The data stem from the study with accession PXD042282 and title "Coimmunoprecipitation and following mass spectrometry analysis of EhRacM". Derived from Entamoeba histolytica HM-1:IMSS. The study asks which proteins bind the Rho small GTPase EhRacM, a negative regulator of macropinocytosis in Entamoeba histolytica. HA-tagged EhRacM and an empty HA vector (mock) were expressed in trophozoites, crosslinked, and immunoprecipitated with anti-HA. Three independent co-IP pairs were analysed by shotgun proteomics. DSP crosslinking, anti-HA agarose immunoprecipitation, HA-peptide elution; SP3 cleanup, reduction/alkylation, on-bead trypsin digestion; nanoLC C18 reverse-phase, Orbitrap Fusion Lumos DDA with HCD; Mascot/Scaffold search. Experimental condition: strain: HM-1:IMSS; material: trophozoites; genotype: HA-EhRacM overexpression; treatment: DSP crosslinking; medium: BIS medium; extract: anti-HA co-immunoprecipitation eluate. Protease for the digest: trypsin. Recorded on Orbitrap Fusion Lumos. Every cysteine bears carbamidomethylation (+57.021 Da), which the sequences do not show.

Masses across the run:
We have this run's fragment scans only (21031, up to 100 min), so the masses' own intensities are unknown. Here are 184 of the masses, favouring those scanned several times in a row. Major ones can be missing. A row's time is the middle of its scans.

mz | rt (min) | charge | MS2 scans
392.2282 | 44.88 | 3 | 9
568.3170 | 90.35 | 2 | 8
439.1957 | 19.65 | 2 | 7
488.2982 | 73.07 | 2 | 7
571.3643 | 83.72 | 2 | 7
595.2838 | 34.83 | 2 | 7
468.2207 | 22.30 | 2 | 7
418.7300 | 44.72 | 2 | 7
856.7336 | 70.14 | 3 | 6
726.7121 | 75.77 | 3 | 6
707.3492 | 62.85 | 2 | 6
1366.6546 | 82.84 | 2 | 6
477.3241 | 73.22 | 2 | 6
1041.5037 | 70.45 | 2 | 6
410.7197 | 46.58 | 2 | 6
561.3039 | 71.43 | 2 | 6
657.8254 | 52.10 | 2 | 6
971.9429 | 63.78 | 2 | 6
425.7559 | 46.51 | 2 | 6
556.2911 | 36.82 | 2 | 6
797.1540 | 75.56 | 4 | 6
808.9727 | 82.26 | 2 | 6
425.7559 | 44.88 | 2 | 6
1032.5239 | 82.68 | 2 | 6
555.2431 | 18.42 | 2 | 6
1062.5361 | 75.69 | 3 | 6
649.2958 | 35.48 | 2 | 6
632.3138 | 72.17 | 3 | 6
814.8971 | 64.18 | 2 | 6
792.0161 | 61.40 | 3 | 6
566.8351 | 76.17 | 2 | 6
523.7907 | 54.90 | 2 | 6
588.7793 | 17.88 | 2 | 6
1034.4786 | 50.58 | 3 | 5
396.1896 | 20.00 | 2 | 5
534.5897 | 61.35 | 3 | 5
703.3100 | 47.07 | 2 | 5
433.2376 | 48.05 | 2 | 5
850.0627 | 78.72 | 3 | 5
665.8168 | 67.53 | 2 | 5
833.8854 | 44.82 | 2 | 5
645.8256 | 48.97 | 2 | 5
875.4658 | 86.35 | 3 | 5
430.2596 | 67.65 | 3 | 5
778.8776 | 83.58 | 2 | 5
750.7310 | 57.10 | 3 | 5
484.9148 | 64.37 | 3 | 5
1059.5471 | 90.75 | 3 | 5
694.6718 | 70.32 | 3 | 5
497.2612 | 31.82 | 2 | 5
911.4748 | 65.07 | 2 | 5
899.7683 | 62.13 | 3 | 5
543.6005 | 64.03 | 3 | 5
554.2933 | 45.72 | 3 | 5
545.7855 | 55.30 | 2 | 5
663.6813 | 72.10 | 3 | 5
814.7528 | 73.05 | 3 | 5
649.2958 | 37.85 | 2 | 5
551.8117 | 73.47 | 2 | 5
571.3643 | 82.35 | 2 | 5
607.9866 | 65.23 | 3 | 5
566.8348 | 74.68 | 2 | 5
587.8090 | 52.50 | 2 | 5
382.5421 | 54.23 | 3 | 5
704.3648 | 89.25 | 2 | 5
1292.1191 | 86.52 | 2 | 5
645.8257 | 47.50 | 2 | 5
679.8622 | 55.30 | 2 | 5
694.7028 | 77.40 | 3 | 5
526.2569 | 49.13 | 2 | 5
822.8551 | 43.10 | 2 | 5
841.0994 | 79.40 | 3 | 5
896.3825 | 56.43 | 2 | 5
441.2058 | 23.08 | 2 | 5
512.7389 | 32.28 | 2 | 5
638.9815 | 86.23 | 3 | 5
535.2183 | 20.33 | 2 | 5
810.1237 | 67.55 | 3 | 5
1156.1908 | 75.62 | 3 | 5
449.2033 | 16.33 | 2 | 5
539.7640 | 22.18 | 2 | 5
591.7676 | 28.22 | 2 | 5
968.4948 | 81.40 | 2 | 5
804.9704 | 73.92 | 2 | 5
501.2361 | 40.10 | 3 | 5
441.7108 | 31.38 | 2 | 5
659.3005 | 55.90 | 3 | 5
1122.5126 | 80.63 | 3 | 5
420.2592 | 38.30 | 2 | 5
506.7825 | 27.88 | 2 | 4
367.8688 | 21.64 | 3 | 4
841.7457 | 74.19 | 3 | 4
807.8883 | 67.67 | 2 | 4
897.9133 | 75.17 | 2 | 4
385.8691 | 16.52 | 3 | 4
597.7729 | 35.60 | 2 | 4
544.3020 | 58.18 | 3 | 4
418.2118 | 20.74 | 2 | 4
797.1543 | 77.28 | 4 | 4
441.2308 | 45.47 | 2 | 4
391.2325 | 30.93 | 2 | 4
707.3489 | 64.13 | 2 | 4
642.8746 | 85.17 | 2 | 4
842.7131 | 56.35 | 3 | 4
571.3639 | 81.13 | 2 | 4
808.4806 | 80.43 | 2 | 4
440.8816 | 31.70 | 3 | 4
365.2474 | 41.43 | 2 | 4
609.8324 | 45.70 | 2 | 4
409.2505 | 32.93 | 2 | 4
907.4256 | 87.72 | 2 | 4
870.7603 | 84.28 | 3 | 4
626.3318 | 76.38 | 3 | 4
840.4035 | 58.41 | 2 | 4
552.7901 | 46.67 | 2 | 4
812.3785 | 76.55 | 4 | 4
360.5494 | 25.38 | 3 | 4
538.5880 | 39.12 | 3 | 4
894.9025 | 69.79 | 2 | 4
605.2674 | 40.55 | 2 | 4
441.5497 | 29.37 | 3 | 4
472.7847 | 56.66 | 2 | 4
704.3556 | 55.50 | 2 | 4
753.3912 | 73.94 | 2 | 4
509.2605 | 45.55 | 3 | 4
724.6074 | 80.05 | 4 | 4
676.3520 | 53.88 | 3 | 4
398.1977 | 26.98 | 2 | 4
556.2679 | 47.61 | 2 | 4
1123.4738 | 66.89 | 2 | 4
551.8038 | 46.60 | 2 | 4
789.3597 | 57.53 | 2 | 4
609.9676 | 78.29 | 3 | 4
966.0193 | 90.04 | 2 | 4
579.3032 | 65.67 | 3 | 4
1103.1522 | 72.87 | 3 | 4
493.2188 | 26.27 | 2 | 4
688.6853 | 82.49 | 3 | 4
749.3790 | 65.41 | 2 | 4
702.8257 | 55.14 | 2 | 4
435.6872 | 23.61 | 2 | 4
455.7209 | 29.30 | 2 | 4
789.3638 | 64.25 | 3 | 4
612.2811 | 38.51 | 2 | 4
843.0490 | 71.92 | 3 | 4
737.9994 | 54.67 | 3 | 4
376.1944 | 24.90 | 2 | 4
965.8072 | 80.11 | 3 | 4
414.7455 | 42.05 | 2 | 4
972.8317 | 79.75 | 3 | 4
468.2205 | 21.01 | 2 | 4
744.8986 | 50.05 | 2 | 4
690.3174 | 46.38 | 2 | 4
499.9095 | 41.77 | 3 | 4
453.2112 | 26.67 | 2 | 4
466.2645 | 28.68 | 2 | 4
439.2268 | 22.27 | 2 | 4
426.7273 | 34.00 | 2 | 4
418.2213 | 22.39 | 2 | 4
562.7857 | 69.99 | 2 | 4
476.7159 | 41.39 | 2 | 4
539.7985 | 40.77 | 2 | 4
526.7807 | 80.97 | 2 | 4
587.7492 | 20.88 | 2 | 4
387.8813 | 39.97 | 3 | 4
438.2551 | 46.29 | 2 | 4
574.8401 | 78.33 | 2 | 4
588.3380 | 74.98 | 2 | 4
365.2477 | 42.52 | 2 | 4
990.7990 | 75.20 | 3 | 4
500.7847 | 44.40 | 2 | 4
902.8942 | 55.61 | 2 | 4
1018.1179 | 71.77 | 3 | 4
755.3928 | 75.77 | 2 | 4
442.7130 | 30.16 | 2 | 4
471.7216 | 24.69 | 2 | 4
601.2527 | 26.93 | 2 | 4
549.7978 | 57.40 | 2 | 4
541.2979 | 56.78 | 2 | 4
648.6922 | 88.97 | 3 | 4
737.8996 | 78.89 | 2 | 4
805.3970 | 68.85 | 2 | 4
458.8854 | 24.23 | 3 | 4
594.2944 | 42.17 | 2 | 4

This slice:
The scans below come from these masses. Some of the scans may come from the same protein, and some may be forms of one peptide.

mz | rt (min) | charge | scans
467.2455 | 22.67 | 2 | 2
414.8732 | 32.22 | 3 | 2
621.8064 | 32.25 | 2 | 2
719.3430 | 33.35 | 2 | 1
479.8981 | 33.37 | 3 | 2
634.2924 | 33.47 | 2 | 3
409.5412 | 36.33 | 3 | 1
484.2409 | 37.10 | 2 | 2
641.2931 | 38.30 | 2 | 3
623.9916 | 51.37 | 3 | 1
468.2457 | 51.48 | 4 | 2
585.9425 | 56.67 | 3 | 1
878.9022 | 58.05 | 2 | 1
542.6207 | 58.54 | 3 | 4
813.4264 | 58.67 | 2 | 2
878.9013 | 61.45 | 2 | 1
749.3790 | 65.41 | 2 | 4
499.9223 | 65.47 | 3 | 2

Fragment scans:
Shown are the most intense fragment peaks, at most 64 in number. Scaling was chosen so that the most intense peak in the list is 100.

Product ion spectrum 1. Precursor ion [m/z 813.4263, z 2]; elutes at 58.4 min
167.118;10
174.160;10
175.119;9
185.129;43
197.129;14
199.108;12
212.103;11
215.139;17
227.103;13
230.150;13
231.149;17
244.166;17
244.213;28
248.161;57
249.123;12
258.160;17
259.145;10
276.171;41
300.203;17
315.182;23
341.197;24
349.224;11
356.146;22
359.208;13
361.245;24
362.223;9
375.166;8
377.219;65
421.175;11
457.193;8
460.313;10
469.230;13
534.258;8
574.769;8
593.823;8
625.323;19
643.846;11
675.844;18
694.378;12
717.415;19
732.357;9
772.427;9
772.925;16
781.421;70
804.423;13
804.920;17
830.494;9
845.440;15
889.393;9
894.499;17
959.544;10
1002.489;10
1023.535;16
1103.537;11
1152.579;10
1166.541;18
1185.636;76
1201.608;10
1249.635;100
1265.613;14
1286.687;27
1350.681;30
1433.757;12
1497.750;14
ID: KFTPEEISSM(ox)VLTK (very strong)
Source protein: Heat shock protein 70, putative (EHI_052860, C4M3S5)
What each peak is: 197.13 int. LT-18, 199.11 int. TP, 215.14 int. LT, 227.10 int. PE, 230.15 y2-18, 248.16 y2, 249.12 int. FT, 258.16 b2-18, 259.15 b2-17, 276.17 b2, 349.22 a3, 356.15 int. PEE, 359.21 b3-18, 361.25 y3, 377.22 b3, 421.18 int. SSM(ox)V, 457.19 int. TPEE, 460.31 y4, 469.23 int. PEEI, 574.77 b10-18(2+), 625.32 y11(2+), 643.85 y12-64(2+), 675.84 y12(2+), 694.38 y6, 717.42 y7-64, 732.36 b6, 804.42 p-18(2+), 804.92 p-17(2+), 830.49 y8-64, 845.44 b7, 894.50 y8, 959.54 y9-64, 1023.54 y9, 1152.58 y10, 1166.54 b10, 1185.64 y11-64, 1201.61 b11-64, 1249.64 y11, 1265.61 b11, 1286.69 y12-64, 1350.68 y12, 1433.76 y13-64, 1497.75 y13

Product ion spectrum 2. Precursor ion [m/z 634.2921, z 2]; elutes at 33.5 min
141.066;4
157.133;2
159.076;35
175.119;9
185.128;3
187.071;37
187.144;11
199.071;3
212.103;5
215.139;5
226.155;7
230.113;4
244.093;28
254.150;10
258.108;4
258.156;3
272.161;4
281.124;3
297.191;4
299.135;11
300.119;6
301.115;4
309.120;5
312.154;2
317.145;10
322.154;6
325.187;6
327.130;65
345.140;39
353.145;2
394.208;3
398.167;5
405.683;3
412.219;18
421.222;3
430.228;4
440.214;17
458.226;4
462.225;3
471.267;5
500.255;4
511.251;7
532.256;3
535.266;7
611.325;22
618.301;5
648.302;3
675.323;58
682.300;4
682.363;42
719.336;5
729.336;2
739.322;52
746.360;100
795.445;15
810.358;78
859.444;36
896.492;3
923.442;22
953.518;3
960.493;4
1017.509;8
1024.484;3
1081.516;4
ID: DAGTIAGM(ox)NVM(ox)R (very strong)
Source protein: Heat shock protein 70, putative (EHI_052860, C4M3S5)
What each peak is: 157.13 int. IA-28, 159.08 a2, 175.12 y1, 185.13 int. IA, 187.07 b2, 187.14 int. TI-28, 212.10 int. AGT-18, 215.14 int. TI, 230.11 int. AGT, 244.09 b3, 254.15 int. GTI-18, 258.16 y2-64, 272.16 int. GTI, 317.15 a4, 322.15 y2, 327.13 b4-18, 345.14 b4, 405.68 y7(2+), 421.22 y3, 430.23 a5, 440.21 b5-18, 458.23 b5, 462.23 y8(2+), 471.27 y4-64, 511.25 b6-18, 532.26 y10-18(2+), 535.27 y4, 618.30 y5-64, 675.32 y6-64, 682.30 y5, 739.32 y6, 746.36 y7-64, 810.36 y7, 859.44 y8-64, 923.44 y8, 960.49 y9-64, 1017.51 y10-64, 1024.48 y9, 1081.52 y10

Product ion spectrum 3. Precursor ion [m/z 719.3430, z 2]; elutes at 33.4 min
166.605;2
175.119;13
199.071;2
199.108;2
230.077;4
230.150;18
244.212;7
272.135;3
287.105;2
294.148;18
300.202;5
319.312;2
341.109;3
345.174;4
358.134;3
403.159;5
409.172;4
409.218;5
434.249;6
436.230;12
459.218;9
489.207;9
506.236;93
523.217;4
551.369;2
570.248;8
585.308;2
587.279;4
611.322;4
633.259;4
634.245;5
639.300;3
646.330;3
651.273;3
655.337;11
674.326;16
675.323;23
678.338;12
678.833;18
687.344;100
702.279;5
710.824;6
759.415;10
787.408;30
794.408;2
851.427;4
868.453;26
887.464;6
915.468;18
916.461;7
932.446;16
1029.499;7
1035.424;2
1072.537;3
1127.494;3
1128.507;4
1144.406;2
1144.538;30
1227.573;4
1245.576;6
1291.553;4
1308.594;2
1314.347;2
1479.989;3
ID: RFSDPAIQNDM(ox)K (very strong)
Source protein: Heat shock protein 70, putative (EHI_052860, C4M3S5)
What each peak is: 230.08 int. ND, 230.15 y2-64, 294.15 y2, 345.17 y3-64, 358.13 int. QND, 409.17 y3, 459.22 y4-64, 489.21 b4-17, 506.24 b4, 523.22 y4, 587.28 y5-64, 633.26 y5-18, 634.25 y5-17, 646.33 a6, 651.27 y5, 674.33 b6, 687.34 p-64(2+), 710.82 p-17(2+), 759.42 a7, 787.41 b7, 868.45 y8-64, 915.47 b8, 932.45 y8, 1029.50 b9, 1127.49 b10-17, 1128.51 b10-17+i, 1144.54 b10, 1227.57 b11-64, 1291.55 b11

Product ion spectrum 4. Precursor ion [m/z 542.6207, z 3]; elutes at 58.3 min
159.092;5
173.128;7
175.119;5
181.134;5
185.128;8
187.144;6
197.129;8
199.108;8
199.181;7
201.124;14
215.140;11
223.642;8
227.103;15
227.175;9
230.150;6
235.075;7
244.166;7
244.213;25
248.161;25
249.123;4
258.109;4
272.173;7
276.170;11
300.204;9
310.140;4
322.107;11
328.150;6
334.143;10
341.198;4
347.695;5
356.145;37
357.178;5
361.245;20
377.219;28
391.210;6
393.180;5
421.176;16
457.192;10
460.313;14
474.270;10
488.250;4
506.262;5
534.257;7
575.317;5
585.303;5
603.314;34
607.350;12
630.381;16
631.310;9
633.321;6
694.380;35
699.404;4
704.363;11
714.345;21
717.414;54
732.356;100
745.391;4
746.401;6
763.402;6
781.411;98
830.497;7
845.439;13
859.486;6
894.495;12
The same neutral mass as scan 1, in a different charge state and at about the same time. The peaks in common include that scan's b3, b6, b7, y2, y3, y4, y6 and y8.
ID: KFTPEEISSM(ox)VLTK (very strong)
Source protein: Heat shock protein 70, putative (EHI_052860, C4M3S5)
What each peak is: 173.13 int. IS-28, 187.14 int. LT-28, 197.13 int. LT-18, 199.11 int. TP, 201.12 int. IS, 215.14 int. LT, 227.10 int. PE, 230.15 y2-18, 235.08 int. SM(ox), 248.16 y2, 249.12 int. FT, 276.17 b2, 310.14 int. TPE-18, 322.11 int. SSM(ox), 328.15 int. TPE, 334.14 int. SM(ox)V, 347.70 y6(2+), 356.15 int. PEE, 361.25 y3, 377.22 b3, 391.21 y7(2+), 421.18 int. SSM(ox)V, 457.19 int. TPEE, 460.31 y4, 474.27 b4, 575.32 a5, 585.30 b5-18, 603.31 b5, 607.35 y5, 630.38 y6-64, 694.38 y6, 704.36 a6, 714.35 b6-18, 717.41 y7-64, 732.36 b6, 763.40 y7-18, 781.41 y7, 830.50 y8-64, 845.44 b7, 894.50 y8

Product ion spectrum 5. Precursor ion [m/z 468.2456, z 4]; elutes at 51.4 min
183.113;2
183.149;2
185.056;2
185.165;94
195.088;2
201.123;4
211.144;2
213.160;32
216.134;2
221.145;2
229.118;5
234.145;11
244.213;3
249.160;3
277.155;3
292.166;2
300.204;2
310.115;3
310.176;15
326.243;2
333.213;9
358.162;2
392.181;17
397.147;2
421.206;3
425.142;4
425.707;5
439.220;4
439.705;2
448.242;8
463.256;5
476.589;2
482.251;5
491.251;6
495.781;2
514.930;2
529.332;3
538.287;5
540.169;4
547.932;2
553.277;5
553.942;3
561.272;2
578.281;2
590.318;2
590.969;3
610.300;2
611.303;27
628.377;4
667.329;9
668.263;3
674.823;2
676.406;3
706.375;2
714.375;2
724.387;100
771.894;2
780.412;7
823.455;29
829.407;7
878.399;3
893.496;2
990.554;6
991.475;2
ID: VIDDGHDKPLIEVEYK (very strong)
Source protein: Heat shock protein 70, putative (EHI_052860, C4M3S5)
What each peak is: 185.17 a2, 213.16 b2, 292.17 y2-18, 310.12 int. DGH, 310.18 y2, 358.16 int. EVE, 392.18 int. VEY, 421.21 y3-18, 425.14 int. DDGH, 439.22 y3, 476.59 y12(3+), 495.78 y8(2+), 514.93 y13(3+), 538.29 y4, 553.28 y14(3+), 590.97 y15(3+), 667.33 y5, 714.38 y12(2+), 771.89 y13(2+), 780.41 y6, 829.41 y14(2+), 893.50 y7, 990.55 y8
Probably mixed in: IVLYDVSK [z=2] - 234.15 y2, 326.24 b3, 333.21 y3, 448.24 y4, 611.30 y5, 724.39 y6, 823.46 y7

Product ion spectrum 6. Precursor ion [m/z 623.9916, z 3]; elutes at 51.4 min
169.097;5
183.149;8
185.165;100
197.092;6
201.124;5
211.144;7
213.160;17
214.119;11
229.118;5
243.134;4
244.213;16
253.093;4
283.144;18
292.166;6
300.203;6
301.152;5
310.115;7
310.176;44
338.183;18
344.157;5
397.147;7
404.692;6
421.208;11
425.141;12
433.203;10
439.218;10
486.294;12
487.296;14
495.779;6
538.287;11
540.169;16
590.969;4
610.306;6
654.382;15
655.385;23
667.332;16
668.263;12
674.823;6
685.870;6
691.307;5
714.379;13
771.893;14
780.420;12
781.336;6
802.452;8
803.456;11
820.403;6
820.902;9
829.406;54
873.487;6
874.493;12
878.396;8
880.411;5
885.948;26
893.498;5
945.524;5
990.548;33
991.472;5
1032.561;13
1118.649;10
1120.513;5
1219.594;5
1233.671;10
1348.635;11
Same neutral mass as scan 5, at another charge and at about the same time. Recurring here: scan 5's y6, y7, y8, y8(2+), y12(2+), y13(2+), y14(2+) and y15(3+).
ID: VIDDGHDKPLIEVEYK (very strong)
Source protein: Heat shock protein 70, putative (EHI_052860, C4M3S5)
What each peak is: 183.15 int. PL-28, 185.17 a2, 201.12 int. ID-28, 211.14 int. PL, 213.16 b2, 229.12 int. ID, 243.13 int. IE, 253.09 int. HD, 292.17 y2-18, 310.12 int. DGH, 310.18 y2, 421.21 y3-18, 425.14 int. DDGH, 439.22 y3, 495.78 y8(2+), 538.29 y4, 590.97 y15(3+), 667.33 y5, 685.87 y11(2+), 714.38 y12(2+), 771.89 y13(2+), 780.42 y6, 820.40 y14-18(2+), 820.90 y14-18(2+)+i, 829.41 y14(2+), 880.41 b8, 885.95 y15(2+), 893.50 y7, 990.55 y8, 1118.65 y9, 1233.67 y10

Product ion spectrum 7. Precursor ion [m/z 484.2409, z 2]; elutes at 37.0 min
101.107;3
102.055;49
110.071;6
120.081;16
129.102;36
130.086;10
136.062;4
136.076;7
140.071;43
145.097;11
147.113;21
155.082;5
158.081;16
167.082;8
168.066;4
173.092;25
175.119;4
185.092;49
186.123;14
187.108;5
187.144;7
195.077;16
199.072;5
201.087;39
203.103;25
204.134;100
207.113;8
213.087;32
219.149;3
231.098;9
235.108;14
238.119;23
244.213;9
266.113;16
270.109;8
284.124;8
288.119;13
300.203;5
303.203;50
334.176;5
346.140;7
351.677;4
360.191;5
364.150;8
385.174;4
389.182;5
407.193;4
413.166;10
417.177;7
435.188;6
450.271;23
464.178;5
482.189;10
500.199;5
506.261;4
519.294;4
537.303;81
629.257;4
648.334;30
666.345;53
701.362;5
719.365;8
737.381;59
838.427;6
ID: ETAESFVGK (very strong)
Source protein: Heat shock protein 70, putative (EHI_052860, C4M3S5)
What each peak is: 101.11 immonium K, 102.06 a1, 120.08 immonium F, 129.10 y1-18, 130.09 y1-17, 145.10 int. TA-28, 147.11 y1, 155.08 int. TA-18, 173.09 int. TA, 186.12 y2-18, 187.11 y2-17, 201.09 int. AE, 203.10 a2, 204.13 y2, 207.11 int. SF-28, 213.09 b2-18, 231.10 b2, 235.11 int. SF, 270.11 int. AES-18, 284.12 b3-18, 288.12 int. AES, 303.20 y3, 334.18 int. SFV, 346.14 int. ESF-18, 360.19 y7-18(2+), 364.15 int. ESF, 413.17 b4-18, 435.19 int. AESF, 450.27 y4, 500.20 b5-18, 519.29 y5-18, 537.30 y5, 648.33 y6-18, 666.35 y6, 719.37 y7-18, 737.38 y7, 838.43 y8

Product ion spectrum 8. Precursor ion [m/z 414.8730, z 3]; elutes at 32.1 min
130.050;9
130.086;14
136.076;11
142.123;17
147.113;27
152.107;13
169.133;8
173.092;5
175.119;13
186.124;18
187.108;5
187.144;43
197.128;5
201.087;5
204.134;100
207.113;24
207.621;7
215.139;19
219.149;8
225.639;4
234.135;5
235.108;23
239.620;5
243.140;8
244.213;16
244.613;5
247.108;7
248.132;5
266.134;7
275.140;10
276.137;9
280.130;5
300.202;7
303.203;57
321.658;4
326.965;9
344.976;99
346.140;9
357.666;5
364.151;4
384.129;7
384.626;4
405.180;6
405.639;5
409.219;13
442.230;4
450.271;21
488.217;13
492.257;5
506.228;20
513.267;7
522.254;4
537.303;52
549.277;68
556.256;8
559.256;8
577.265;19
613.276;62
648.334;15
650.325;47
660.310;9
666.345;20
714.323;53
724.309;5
Compared with scan 7, the neutral mass is about 275.13 Da heavier. The peaks in common include that scan's y1, y2, y3, y4, y5 and y6. Moved by the same mass: scan 7's b2 to 506.23 (b4 here).
ID: M(ox)KETAESFVGK (very strong)
Source protein: Heat shock protein 70, putative (EHI_052860, C4M3S5)
What each peak is: 130.09 y1-17, 147.11 y1, 152.11 y3(2+), 186.12 y2-18, 187.11 y2-17, 204.13 y2, 225.64 y4(2+), 244.61 b4-18(2+), 276.14 b2, 280.13 b5-18(2+), 303.20 y3, 346.14 int. ESF-18, 364.15 int. ESF, 405.18 b3, 442.23 b4-64, 450.27 y4, 488.22 b4-18, 506.23 b4, 513.27 b5-64, 537.30 y5, 559.26 b5-18, 577.27 b5, 648.33 y6-18, 666.35 y6

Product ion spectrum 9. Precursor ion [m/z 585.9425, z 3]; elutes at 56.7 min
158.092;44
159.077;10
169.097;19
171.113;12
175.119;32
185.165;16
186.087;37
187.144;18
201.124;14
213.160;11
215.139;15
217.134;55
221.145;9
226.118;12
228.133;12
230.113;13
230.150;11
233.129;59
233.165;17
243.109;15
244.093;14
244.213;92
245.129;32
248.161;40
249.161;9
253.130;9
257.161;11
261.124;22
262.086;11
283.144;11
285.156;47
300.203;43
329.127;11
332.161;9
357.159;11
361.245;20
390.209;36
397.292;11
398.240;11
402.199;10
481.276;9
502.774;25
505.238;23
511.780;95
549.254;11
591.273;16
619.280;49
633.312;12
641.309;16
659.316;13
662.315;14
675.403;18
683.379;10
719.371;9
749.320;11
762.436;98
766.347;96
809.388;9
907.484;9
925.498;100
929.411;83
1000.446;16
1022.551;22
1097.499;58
ID: NAVITCPAYFNDSQR (very strong)
Source protein: Heat shock protein 70, putative (EHI_052860, C4M3S5)
What each peak is: 158.09 a2, 175.12 y1, 186.09 b2, 257.16 a3, 285.16 b3, 329.13 int. CPA, 332.16 int. PAY, 390.21 y3, 398.24 b4, 481.28 b5-18, 505.24 y4, 549.25 y9(2+), 619.28 y5, 641.31 b6-18, 659.32 b6, 749.32 y6-17, 766.35 y6, 929.41 y7, 1000.45 y8, 1097.50 y9
Probably mixed in: FPYSTNVLTK [z=2] - 245.13 b2, 248.16 y2, 361.25 y3, 675.40 y6, 762.44 y7, 809.39 b7, 925.50 y8, 1022.55 y9

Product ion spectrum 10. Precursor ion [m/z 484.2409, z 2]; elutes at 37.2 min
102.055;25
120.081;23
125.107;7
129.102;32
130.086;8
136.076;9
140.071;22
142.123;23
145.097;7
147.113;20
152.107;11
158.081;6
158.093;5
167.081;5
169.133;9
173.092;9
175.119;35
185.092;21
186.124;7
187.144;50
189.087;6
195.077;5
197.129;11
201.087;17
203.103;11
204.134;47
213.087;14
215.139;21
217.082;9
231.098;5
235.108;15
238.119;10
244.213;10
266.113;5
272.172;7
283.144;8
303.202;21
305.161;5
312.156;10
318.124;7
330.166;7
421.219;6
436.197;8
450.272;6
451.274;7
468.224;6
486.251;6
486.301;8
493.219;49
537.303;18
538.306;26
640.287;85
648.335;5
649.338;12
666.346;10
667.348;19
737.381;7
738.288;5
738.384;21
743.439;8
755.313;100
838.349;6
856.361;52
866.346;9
Same precursor as scan 7 and at about the same time. The peaks in common include scan 7's b2, y1, y2, y3, y4, y5, y6 and y7.
ID: ETAESFVGK (very strong)
Source protein: Heat shock protein 70, putative (EHI_052860, C4M3S5)
What each peak is: 102.06 a1, 120.08 immonium F, 129.10 y1-18, 130.09 y1-17, 147.11 y1, 186.12 y2-18, 203.10 a2, 204.13 y2, 213.09 b2-18, 231.10 b2, 303.20 y3, 450.27 y4, 537.30 y5, 648.34 y6-18, 666.35 y6, 737.38 y7

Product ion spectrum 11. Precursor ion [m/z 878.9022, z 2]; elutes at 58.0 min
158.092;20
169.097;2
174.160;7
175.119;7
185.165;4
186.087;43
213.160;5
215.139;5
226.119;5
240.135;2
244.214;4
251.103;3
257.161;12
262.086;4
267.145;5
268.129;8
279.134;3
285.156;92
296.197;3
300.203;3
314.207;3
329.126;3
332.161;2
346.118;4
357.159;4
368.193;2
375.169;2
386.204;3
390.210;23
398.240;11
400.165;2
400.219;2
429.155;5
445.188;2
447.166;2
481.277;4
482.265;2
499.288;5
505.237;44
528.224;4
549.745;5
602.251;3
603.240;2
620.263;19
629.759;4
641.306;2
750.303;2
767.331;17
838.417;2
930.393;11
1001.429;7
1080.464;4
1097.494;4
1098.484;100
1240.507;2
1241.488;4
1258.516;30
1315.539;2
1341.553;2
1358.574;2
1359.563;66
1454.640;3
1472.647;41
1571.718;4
Against scan 9, this peptide measures about 0.98 Da heavier. Shared peaks include scan 9's b2, b3, b4, y1, y3 and y4. Shifted by that mass: that scan's y5 to 620.26, y6 to 767.33, y7 to 930.39, y8 to 1001.43, y9 to 1098.48.
ID: NAVITCPAYFN(deam)DSQR (very strong)
Source protein: Heat shock protein 70, putative (EHI_052860, C4M3S5)
What each peak is: 158.09 a2, 169.10 int. PA, 175.12 y1, 185.17 int. VI-28, 186.09 b2, 213.16 int. VI, 215.14 int. IT, 257.16 a3, 262.09 int. TC, 267.15 b3-18, 268.13 b3-17, 285.16 b3, 296.20 int. VIT-18, 314.21 int. VIT, 329.13 int. CPA, 332.16 int. PAY, 357.16 int. ITC-18, 375.17 int. ITC, 390.21 y3, 398.24 b4, 481.28 b5-18, 482.27 b5-17, 499.29 b5, 505.24 y4, 549.75 y9(2+), 602.25 y5-18, 603.24 y5-17, 620.26 y5, 629.76 y10(2+), 641.31 b6-18, 750.30 y6-17, 767.33 y6, 930.39 y7, 1001.43 y8, 1080.46 y9-18, 1098.48 y9, 1240.51 y10-18, 1241.49 y10-17, 1258.52 y10, 1341.55 y11-18, 1359.56 y11, 1472.65 y12, 1571.72 y13

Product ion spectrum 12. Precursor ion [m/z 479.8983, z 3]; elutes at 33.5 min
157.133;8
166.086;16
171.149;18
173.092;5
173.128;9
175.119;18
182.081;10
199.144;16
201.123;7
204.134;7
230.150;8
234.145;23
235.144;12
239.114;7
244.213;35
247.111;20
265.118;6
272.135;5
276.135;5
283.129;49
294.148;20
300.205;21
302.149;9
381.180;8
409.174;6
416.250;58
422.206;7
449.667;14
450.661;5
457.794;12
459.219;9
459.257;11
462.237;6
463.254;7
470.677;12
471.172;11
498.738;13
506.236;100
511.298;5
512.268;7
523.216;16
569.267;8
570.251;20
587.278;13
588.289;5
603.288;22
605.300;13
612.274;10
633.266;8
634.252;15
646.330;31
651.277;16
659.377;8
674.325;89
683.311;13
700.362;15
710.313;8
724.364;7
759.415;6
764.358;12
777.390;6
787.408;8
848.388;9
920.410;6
Same neutral mass as scan 3, in a different charge state and at about the same time. Recurring here: scan 3's b4, b6, b7, y2, y3, y4 and y5.
ID: RFSDPAIQNDM(ox)K (very strong)
Source protein: Heat shock protein 70, putative (EHI_052860, C4M3S5)
What each peak is: 230.15 y2-64, 276.14 y2-18, 294.15 y2, 302.15 b5(2+), 409.17 y3, 459.22 y4-64, 506.24 b4, 523.22 y4, 587.28 y5-64, 603.29 b5, 633.27 y5-18, 634.25 y5-17, 646.33 a6, 651.28 y5, 674.33 b6, 700.36 y6-64, 759.42 a7, 764.36 y6, 787.41 b7

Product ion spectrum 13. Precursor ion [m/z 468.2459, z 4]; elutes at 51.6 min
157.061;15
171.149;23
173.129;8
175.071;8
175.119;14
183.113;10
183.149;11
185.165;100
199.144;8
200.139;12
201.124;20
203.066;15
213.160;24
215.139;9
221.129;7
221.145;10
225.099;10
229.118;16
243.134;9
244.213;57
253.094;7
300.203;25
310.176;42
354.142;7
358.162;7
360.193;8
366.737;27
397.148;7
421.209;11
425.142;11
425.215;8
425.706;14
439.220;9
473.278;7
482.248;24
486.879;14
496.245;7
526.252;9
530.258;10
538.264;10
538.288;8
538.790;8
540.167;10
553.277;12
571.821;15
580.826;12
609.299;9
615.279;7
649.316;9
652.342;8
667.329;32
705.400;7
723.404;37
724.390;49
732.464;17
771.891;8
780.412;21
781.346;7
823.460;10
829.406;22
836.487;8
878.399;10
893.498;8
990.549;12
The same precursor as scan 5 and at about the same time. Recurring here: that scan's y4, y5, y6, y7, y8, y13(2+), y14(2+) and y14(3+).
ID: VIDDGHDKPLIEVEYK (very strong)
Source protein: Heat shock protein 70, putative (EHI_052860, C4M3S5)
What each peak is: 185.17 a2, 213.16 b2, 310.18 y2, 358.16 int. EVE, 421.21 y3-18, 425.14 int. DDGH, 439.22 y3, 538.29 y4, 553.28 y14(3+), 649.32 y5-18, 667.33 y5, 771.89 y13(2+), 780.41 y6, 829.41 y14(2+), 893.50 y7, 990.55 y8

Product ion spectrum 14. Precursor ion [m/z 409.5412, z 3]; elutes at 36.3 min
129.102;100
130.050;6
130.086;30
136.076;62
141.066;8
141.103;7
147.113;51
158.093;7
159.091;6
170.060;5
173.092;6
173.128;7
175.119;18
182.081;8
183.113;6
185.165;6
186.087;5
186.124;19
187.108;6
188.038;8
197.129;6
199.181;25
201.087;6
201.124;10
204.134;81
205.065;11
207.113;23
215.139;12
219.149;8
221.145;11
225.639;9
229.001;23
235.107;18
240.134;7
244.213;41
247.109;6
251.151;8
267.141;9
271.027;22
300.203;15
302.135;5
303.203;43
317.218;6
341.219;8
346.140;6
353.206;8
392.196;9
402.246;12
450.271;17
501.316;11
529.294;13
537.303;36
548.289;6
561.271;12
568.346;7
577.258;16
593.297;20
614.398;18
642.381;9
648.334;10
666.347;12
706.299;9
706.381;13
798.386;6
Compared with scan 8, this peptide measures about 16.00 Da lighter. Shared peaks include that scan's y1, y2, y3, y4, y4(2+), y5 and y6. Moved by the same mass: scan 8's b5 to 561.27.
ID: MKETAESFVGK (very strong)
Source protein: Heat shock protein 70, putative (EHI_052860, C4M3S5)
What each peak is: 129.10 y1-18, 130.09 y1-17, 147.11 y1, 186.12 y2-18, 187.11 y2-17, 204.13 y2, 225.64 y4(2+), 302.14 int. ETA, 303.20 y3, 450.27 y4, 537.30 y5, 548.29 y10(2+), 561.27 b5, 648.33 y6-18, 666.35 y6

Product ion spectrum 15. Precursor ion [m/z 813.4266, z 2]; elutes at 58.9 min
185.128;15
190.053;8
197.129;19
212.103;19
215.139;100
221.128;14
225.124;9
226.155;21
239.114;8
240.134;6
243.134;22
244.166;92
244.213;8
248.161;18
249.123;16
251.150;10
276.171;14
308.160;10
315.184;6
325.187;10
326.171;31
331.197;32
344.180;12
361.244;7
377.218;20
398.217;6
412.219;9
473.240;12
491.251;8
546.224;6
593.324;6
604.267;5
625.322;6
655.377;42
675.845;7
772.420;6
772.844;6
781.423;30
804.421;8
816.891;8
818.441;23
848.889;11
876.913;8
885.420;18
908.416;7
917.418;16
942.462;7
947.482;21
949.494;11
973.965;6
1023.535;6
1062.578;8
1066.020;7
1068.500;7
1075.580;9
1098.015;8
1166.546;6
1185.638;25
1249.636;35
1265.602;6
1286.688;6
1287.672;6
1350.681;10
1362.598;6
The same precursor as scan 1. The peaks in common include that scan's b11, y2, y3, y9, y11, y11(2+), y12 and y12(2+).
ID: KFTPEEISSM(ox)VLTK (very strong)
Source protein: Heat shock protein 70, putative (EHI_052860, C4M3S5)
What each peak is: 248.16 y2, 276.17 b2, 361.24 y3, 377.22 b3, 593.32 y11-64(2+), 625.32 y11(2+), 675.85 y12(2+), 781.42 p-64(2+), 804.42 p-18(2+), 1023.54 y9, 1166.55 b10, 1185.64 y11-64, 1249.64 y11, 1265.60 b11, 1286.69 y12-64, 1350.68 y12
Probably mixed in: EITFLHTEDM(ox)EKEYPNLSPK [z=3] - 243.13 b2, 244.17 y2, 331.20 y3, 344.18 b3, 491.25 b4, 655.38 y6, 818.44 y7, 947.48 y8, 1075.58 y9, 1362.60 b11

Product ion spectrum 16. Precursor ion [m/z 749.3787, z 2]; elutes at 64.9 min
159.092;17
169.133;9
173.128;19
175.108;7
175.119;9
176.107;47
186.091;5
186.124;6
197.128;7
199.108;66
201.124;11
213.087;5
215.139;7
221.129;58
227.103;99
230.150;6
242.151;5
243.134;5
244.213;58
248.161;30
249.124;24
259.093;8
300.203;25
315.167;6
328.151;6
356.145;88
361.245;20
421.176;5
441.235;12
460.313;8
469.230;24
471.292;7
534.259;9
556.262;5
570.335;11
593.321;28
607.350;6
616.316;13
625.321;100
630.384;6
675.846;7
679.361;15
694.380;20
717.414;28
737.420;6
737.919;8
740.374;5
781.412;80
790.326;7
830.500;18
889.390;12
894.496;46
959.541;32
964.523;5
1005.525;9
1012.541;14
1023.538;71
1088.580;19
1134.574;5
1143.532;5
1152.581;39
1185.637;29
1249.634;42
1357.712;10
Relative to scan 1, this peptide measures about 128.10 Da lighter. Recurring here: scan 1's y4, y6, y8, y9, y10, y11, y11(2+) and y12(2+). Shifted by that mass: scan 1's b3 to 249.12 (b2 here).
ID: FTPEEISSM(ox)VLTK (very strong)
Source protein: Heat shock protein 70, putative (EHI_052860, C4M3S5)
What each peak is: 173.13 int. IS-28, 197.13 int. LT-18, 199.11 int. TP, 201.12 int. IS, 215.14 int. LT, 221.13 a2, 227.10 int. PE, 230.15 y2-18, 243.13 int. EI, 248.16 y2, 249.12 b2, 259.09 int. EE, 328.15 int. TPE, 356.15 int. PEE, 361.25 y3, 421.18 int. SSM(ox)V, 460.31 y4, 469.23 int. PEEI, 556.26 int. PEEIS, 593.32 y11-64(2+), 607.35 y5, 616.32 y11-18(2+), 625.32 y11(2+), 630.38 y6-64, 675.85 y12(2+), 694.38 y6, 717.41 y7-64, 740.37 p-18(2+), 781.41 y7, 830.50 y8-64, 894.50 y8, 959.54 y9-64, 1005.53 y9-18, 1023.54 y9, 1088.58 y10-64, 1134.57 y10-18, 1152.58 y10, 1185.64 y11-64, 1249.63 y11

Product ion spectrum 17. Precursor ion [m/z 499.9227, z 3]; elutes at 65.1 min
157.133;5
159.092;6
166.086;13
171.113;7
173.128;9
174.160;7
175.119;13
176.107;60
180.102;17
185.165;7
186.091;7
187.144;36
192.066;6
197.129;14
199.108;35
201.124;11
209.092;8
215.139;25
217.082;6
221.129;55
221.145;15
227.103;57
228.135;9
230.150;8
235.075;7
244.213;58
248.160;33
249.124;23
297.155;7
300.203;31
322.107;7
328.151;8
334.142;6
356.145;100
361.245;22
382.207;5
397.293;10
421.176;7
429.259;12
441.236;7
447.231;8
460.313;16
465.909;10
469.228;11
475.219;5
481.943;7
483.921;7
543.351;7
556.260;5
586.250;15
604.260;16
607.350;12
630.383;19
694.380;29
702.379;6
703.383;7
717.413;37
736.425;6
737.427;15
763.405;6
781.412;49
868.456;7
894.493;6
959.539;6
Same neutral mass as scan 16, in a different charge state and at about the same time. Recurring here: scan 16's b2, y2, y3, y4, y5, y6, y7 and y8.
ID: FTPEEISSM(ox)VLTK (very strong)
Source protein: Heat shock protein 70, putative (EHI_052860, C4M3S5)
What each peak is: 221.13 a2, 230.15 y2-18, 248.16 y2, 249.12 b2, 322.11 int. SSM(ox), 328.15 int. TPE, 334.14 int. SM(ox)V, 356.15 int. PEE, 361.25 y3, 382.21 y7-18(2+), 421.18 int. SSM(ox)V, 460.31 y4, 469.23 int. PEEI, 475.22 b4, 543.35 y5-64, 556.26 int. PEEIS, 586.25 b5-18, 604.26 b5, 607.35 y5, 630.38 y6-64, 694.38 y6, 717.41 y7-64, 763.41 y7-18, 781.41 y7, 894.49 y8, 959.54 y9-64

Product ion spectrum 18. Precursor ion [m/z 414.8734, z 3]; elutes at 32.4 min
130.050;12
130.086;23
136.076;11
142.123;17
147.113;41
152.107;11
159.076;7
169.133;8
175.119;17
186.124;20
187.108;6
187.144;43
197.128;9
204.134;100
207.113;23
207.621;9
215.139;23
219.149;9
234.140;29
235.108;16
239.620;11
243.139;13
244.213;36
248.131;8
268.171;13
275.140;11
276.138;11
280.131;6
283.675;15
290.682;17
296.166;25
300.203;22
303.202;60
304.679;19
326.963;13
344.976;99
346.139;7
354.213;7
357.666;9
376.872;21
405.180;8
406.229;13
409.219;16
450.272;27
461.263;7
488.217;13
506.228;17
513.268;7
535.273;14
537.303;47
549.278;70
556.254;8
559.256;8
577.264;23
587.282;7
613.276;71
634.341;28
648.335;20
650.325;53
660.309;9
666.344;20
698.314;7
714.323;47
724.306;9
Same precursor as scan 8 and at about the same time. Shared peaks include scan 8's b5, y1, y2, y3, y3(2+), y4, y5 and y6.
ID: M(ox)KETAESFVGK (very strong)
Source protein: Heat shock protein 70, putative (EHI_052860, C4M3S5)
What each peak is: 130.09 y1-17, 147.11 y1, 152.11 y3(2+), 186.12 y2-18, 187.11 y2-17, 204.13 y2, 276.14 b2, 280.13 b5-18(2+), 303.20 y3, 405.18 b3, 450.27 y4, 488.22 b4-18, 506.23 b4, 513.27 b5-64, 537.30 y5, 559.26 b5-18, 577.26 b5, 648.34 y6-18, 666.34 y6

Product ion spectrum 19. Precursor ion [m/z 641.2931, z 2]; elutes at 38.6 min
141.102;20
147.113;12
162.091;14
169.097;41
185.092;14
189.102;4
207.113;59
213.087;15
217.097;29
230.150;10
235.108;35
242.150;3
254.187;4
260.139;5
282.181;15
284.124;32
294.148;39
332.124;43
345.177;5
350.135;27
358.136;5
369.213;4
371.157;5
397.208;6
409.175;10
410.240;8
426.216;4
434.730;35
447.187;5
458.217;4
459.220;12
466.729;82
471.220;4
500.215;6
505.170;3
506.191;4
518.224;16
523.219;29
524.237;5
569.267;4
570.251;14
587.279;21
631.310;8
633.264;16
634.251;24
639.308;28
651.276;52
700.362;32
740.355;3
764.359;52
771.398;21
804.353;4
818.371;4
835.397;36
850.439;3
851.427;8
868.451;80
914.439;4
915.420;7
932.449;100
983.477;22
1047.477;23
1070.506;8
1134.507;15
Against scan 3, the neutral mass is about 156.10 Da lighter. Recurring here: that scan's y2, y3, y4, y5 and y8. Shifted by that mass: scan 3's b4 to 350.14 (b3 here), b6 to 518.22 (b5 here), b7 to 631.31 (b6 here).
ID: FSDPAIQNDM(ox)K (very strong)
Source protein: Heat shock protein 70, putative (EHI_052860, C4M3S5)
What each peak is: 141.10 int. PA-28, 147.11 y1, 169.10 int. PA, 185.09 int. DP-28, 207.11 a2, 213.09 int. DP, 217.10 b2-18, 230.15 y2-64, 235.11 b2, 242.15 int. IQ, 282.18 int. PAI, 284.12 int. DPA, 294.15 y2, 332.12 b3-18, 345.18 y3-64, 350.14 b3, 358.14 int. QND, 371.16 int. SDPA, 397.21 int. DPAI, 409.18 y3, 410.24 int. PAIQ, 434.73 y8-64(2+), 447.19 b4, 458.22 y8-17(2+), 459.22 y4-64, 466.73 y8(2+), 471.22 int. IQND, 500.22 b5-18, 505.17 int. QNDM(ox), 506.19 y4-17, 518.22 b5, 523.22 y4, 524.24 y9(2+), 587.28 y5-64, 631.31 b6, 633.26 y5-18, 634.25 y5-17, 639.31 int. PAIQND, 651.28 y5, 700.36 y6-64, 764.36 y6, 771.40 y7-64, 818.37 y7-17, 835.40 y7, 868.45 y8-64, 914.44 y8-18, 915.42 y8-17, 932.45 y8, 983.48 y9-64, 1047.48 y9, 1070.51 y10-64, 1134.51 y10

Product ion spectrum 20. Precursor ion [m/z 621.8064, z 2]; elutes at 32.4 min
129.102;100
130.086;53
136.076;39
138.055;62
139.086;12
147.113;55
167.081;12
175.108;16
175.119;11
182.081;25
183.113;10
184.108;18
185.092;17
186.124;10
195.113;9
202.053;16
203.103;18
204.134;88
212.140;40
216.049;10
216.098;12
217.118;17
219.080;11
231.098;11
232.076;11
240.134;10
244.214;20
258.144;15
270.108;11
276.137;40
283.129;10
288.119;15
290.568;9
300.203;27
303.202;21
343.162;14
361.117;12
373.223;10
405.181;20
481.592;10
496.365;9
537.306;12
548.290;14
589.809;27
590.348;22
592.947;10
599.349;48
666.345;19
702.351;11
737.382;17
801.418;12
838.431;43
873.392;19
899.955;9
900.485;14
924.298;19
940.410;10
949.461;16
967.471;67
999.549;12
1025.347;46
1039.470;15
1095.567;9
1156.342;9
The same neutral mass as scan 18, in a different charge state and at about the same time. Recurring here: scan 18's b2, b3, y1, y2, y3, y5 and y6.
ID: M(ox)KETAESFVGK (very strong)
Source protein: Heat shock protein 70, putative (EHI_052860, C4M3S5)
What each peak is: 129.10 y1-18, 130.09 y1-17, 147.11 y1, 186.12 y2-18, 204.13 y2, 212.14 b2-64, 270.11 int. AES-18, 276.14 b2, 288.12 int. AES, 303.20 y3, 405.18 b3, 537.31 y5, 548.29 y10(2+), 589.81 p-64(2+), 666.35 y6, 737.38 y7, 838.43 y8, 940.41 b8, 949.46 y9-18, 967.47 y9, 1039.47 b9, 1095.57 y10

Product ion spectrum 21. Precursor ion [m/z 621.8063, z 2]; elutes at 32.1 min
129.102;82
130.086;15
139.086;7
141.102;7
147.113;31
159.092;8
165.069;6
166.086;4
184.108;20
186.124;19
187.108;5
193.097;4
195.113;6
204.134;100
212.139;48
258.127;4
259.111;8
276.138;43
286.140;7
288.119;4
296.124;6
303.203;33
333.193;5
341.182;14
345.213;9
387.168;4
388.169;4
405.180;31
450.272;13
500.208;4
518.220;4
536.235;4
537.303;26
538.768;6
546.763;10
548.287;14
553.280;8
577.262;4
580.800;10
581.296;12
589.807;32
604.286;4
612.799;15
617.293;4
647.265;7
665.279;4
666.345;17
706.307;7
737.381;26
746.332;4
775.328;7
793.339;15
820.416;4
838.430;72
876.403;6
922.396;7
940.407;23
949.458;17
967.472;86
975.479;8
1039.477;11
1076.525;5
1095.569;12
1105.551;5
The same precursor as scan 20 and at about the same time. Recurring here: scan 20's y3, y5, y6, y7, y8, y9, y10 and y10(2+).
ID: M(ox)KETAESFVGK (very strong)
Source protein: Heat shock protein 70, putative (EHI_052860, C4M3S5)
What each peak is: 129.10 y1-18, 130.09 y1-17, 147.11 y1, 186.12 y2-18, 187.11 y2-17, 204.13 y2, 212.14 b2-64, 258.13 b2-18, 259.11 b2-17, 276.14 b2, 288.12 int. AES, 303.20 y3, 341.18 b3-64, 387.17 b3-18, 388.17 b7-18(2+), 405.18 b3, 450.27 y4, 537.30 y5, 548.29 y10(2+), 577.26 b5, 589.81 p-64(2+), 612.80 p-18(2+), 666.35 y6, 706.31 b6, 737.38 y7, 775.33 b7-18, 793.34 b7, 820.42 y8-18, 838.43 y8, 922.40 b8-18, 940.41 b8, 949.46 y9-18, 967.47 y9, 975.48 b9-64, 1039.48 b9, 1095.57 y10

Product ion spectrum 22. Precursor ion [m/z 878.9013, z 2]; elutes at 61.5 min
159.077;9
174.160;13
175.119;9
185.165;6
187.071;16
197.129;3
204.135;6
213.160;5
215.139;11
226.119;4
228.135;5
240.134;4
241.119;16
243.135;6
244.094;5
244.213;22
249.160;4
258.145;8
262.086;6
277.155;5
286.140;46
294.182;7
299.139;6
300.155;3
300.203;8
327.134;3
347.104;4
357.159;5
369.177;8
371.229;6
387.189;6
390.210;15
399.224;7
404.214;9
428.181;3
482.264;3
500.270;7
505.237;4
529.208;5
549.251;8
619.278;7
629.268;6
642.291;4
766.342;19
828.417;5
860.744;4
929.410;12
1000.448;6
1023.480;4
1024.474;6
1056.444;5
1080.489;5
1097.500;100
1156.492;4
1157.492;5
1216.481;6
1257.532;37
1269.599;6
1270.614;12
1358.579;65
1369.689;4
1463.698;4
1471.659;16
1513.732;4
The same precursor as scan 11, but 3 min later. A modification may sit on another residue here, which would move the fragments between the two sites. Shared peaks include that scan's y1, y3 and y4.
ID: N(deam)AVITCPAYFNDSQR (very strong)
Source protein: Heat shock protein 70, putative (EHI_052860, C4M3S5)
What each peak is: 159.08 a2, 175.12 y1, 185.17 int. VI-28, 187.07 b2, 197.13 int. IT-18, 213.16 int. VI, 215.14 int. IT, 258.15 a3, 262.09 int. TC, 286.14 b3, 371.23 a4, 390.21 y3, 399.22 b4, 482.26 b5-18, 500.27 b5, 505.24 y4, 549.25 y9(2+), 619.28 y5, 629.27 y10(2+), 642.29 b6-18, 766.34 y6, 929.41 y7, 1000.45 y8, 1097.50 y9, 1257.53 y10, 1358.58 y11, 1471.66 y12

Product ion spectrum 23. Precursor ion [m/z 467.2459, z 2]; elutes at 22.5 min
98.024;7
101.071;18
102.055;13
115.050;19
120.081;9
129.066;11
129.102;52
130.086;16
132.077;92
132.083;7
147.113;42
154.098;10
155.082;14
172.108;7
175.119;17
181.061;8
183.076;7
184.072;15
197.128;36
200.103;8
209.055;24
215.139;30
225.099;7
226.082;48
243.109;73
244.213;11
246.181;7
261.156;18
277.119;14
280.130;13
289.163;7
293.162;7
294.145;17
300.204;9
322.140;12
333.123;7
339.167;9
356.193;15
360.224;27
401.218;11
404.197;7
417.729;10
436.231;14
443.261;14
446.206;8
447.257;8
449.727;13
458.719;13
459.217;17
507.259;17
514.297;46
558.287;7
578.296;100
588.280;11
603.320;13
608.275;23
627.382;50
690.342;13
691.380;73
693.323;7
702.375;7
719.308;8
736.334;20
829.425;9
ID: NQIAM(ox)NVK (very strong)
Source protein: Heat shock protein 70, putative (EHI_052860, C4M3S5)
What each peak is: 101.07 immonium Q, 129.10 y1-18, 130.09 y1-17, 147.11 y1, 225.10 b2-18, 226.08 b2-17, 243.11 b2, 246.18 y2, 333.12 int. AM(ox)N, 339.17 b3-17, 356.19 b3, 360.22 y3, 443.26 y4-64, 446.21 int. IAM(ox)N, 507.26 y4, 514.30 y5-64, 578.30 y5, 627.38 y6-64, 691.38 y6

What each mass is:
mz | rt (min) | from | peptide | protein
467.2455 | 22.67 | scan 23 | NQIAM(ox)NVK | Heat shock protein 70, putative (C4M3S5)
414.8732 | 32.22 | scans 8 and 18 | M(ox)KETAESFVGK | Heat shock protein 70, putative (C4M3S5)
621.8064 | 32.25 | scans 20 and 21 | M(ox)KETAESFVGK | Heat shock protein 70, putative (C4M3S5)
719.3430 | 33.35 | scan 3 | RFSDPAIQNDM(ox)K | Heat shock protein 70, putative (C4M3S5)
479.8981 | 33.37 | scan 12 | RFSDPAIQNDM(ox)K | Heat shock protein 70, putative (C4M3S5)
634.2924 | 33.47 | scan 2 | DAGTIAGM(ox)NVM(ox)R | Heat shock protein 70, putative (C4M3S5)
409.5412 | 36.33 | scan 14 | MKETAESFVGK | Heat shock protein 70, putative (C4M3S5)
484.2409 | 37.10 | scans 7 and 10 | ETAESFVGK | Heat shock protein 70, putative (C4M3S5)
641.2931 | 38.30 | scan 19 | FSDPAIQNDM(ox)K | Heat shock protein 70, putative (C4M3S5)
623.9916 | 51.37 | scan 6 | VIDDGHDKPLIEVEYK | Heat shock protein 70, putative (C4M3S5)
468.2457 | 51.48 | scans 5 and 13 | VIDDGHDKPLIEVEYK | Heat shock protein 70, putative (C4M3S5)
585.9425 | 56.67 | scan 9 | NAVITCPAYFNDSQR | Heat shock protein 70, putative (C4M3S5)
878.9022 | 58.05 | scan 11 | NAVITCPAYFN(deam)DSQR | Heat shock protein 70, putative (C4M3S5)
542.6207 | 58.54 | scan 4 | KFTPEEISSM(ox)VLTK | Heat shock protein 70, putative (C4M3S5)
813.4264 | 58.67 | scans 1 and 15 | KFTPEEISSM(ox)VLTK | Heat shock protein 70, putative (C4M3S5)
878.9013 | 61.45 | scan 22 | N(deam)AVITCPAYFNDSQR | Heat shock protein 70, putative (C4M3S5)
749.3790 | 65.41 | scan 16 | FTPEEISSM(ox)VLTK | Heat shock protein 70, putative (C4M3S5)
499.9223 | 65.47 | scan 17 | FTPEEISSM(ox)VLTK | Heat shock protein 70, putative (C4M3S5)

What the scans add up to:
- Scans 1, 2, 3, 4, 5, 6, 7, 8, 9, 10, 11, 12, 13, 14, 15, 16, 17, 18, 19, 20, 21, 22 and 23: 10 peptides of Heat shock protein 70, putative (EHI_052860, C4M3S5). These scans cover residues 59-66, 79-90, 96-111, 116-140, 144-158 and 163-174 of its 656 residues.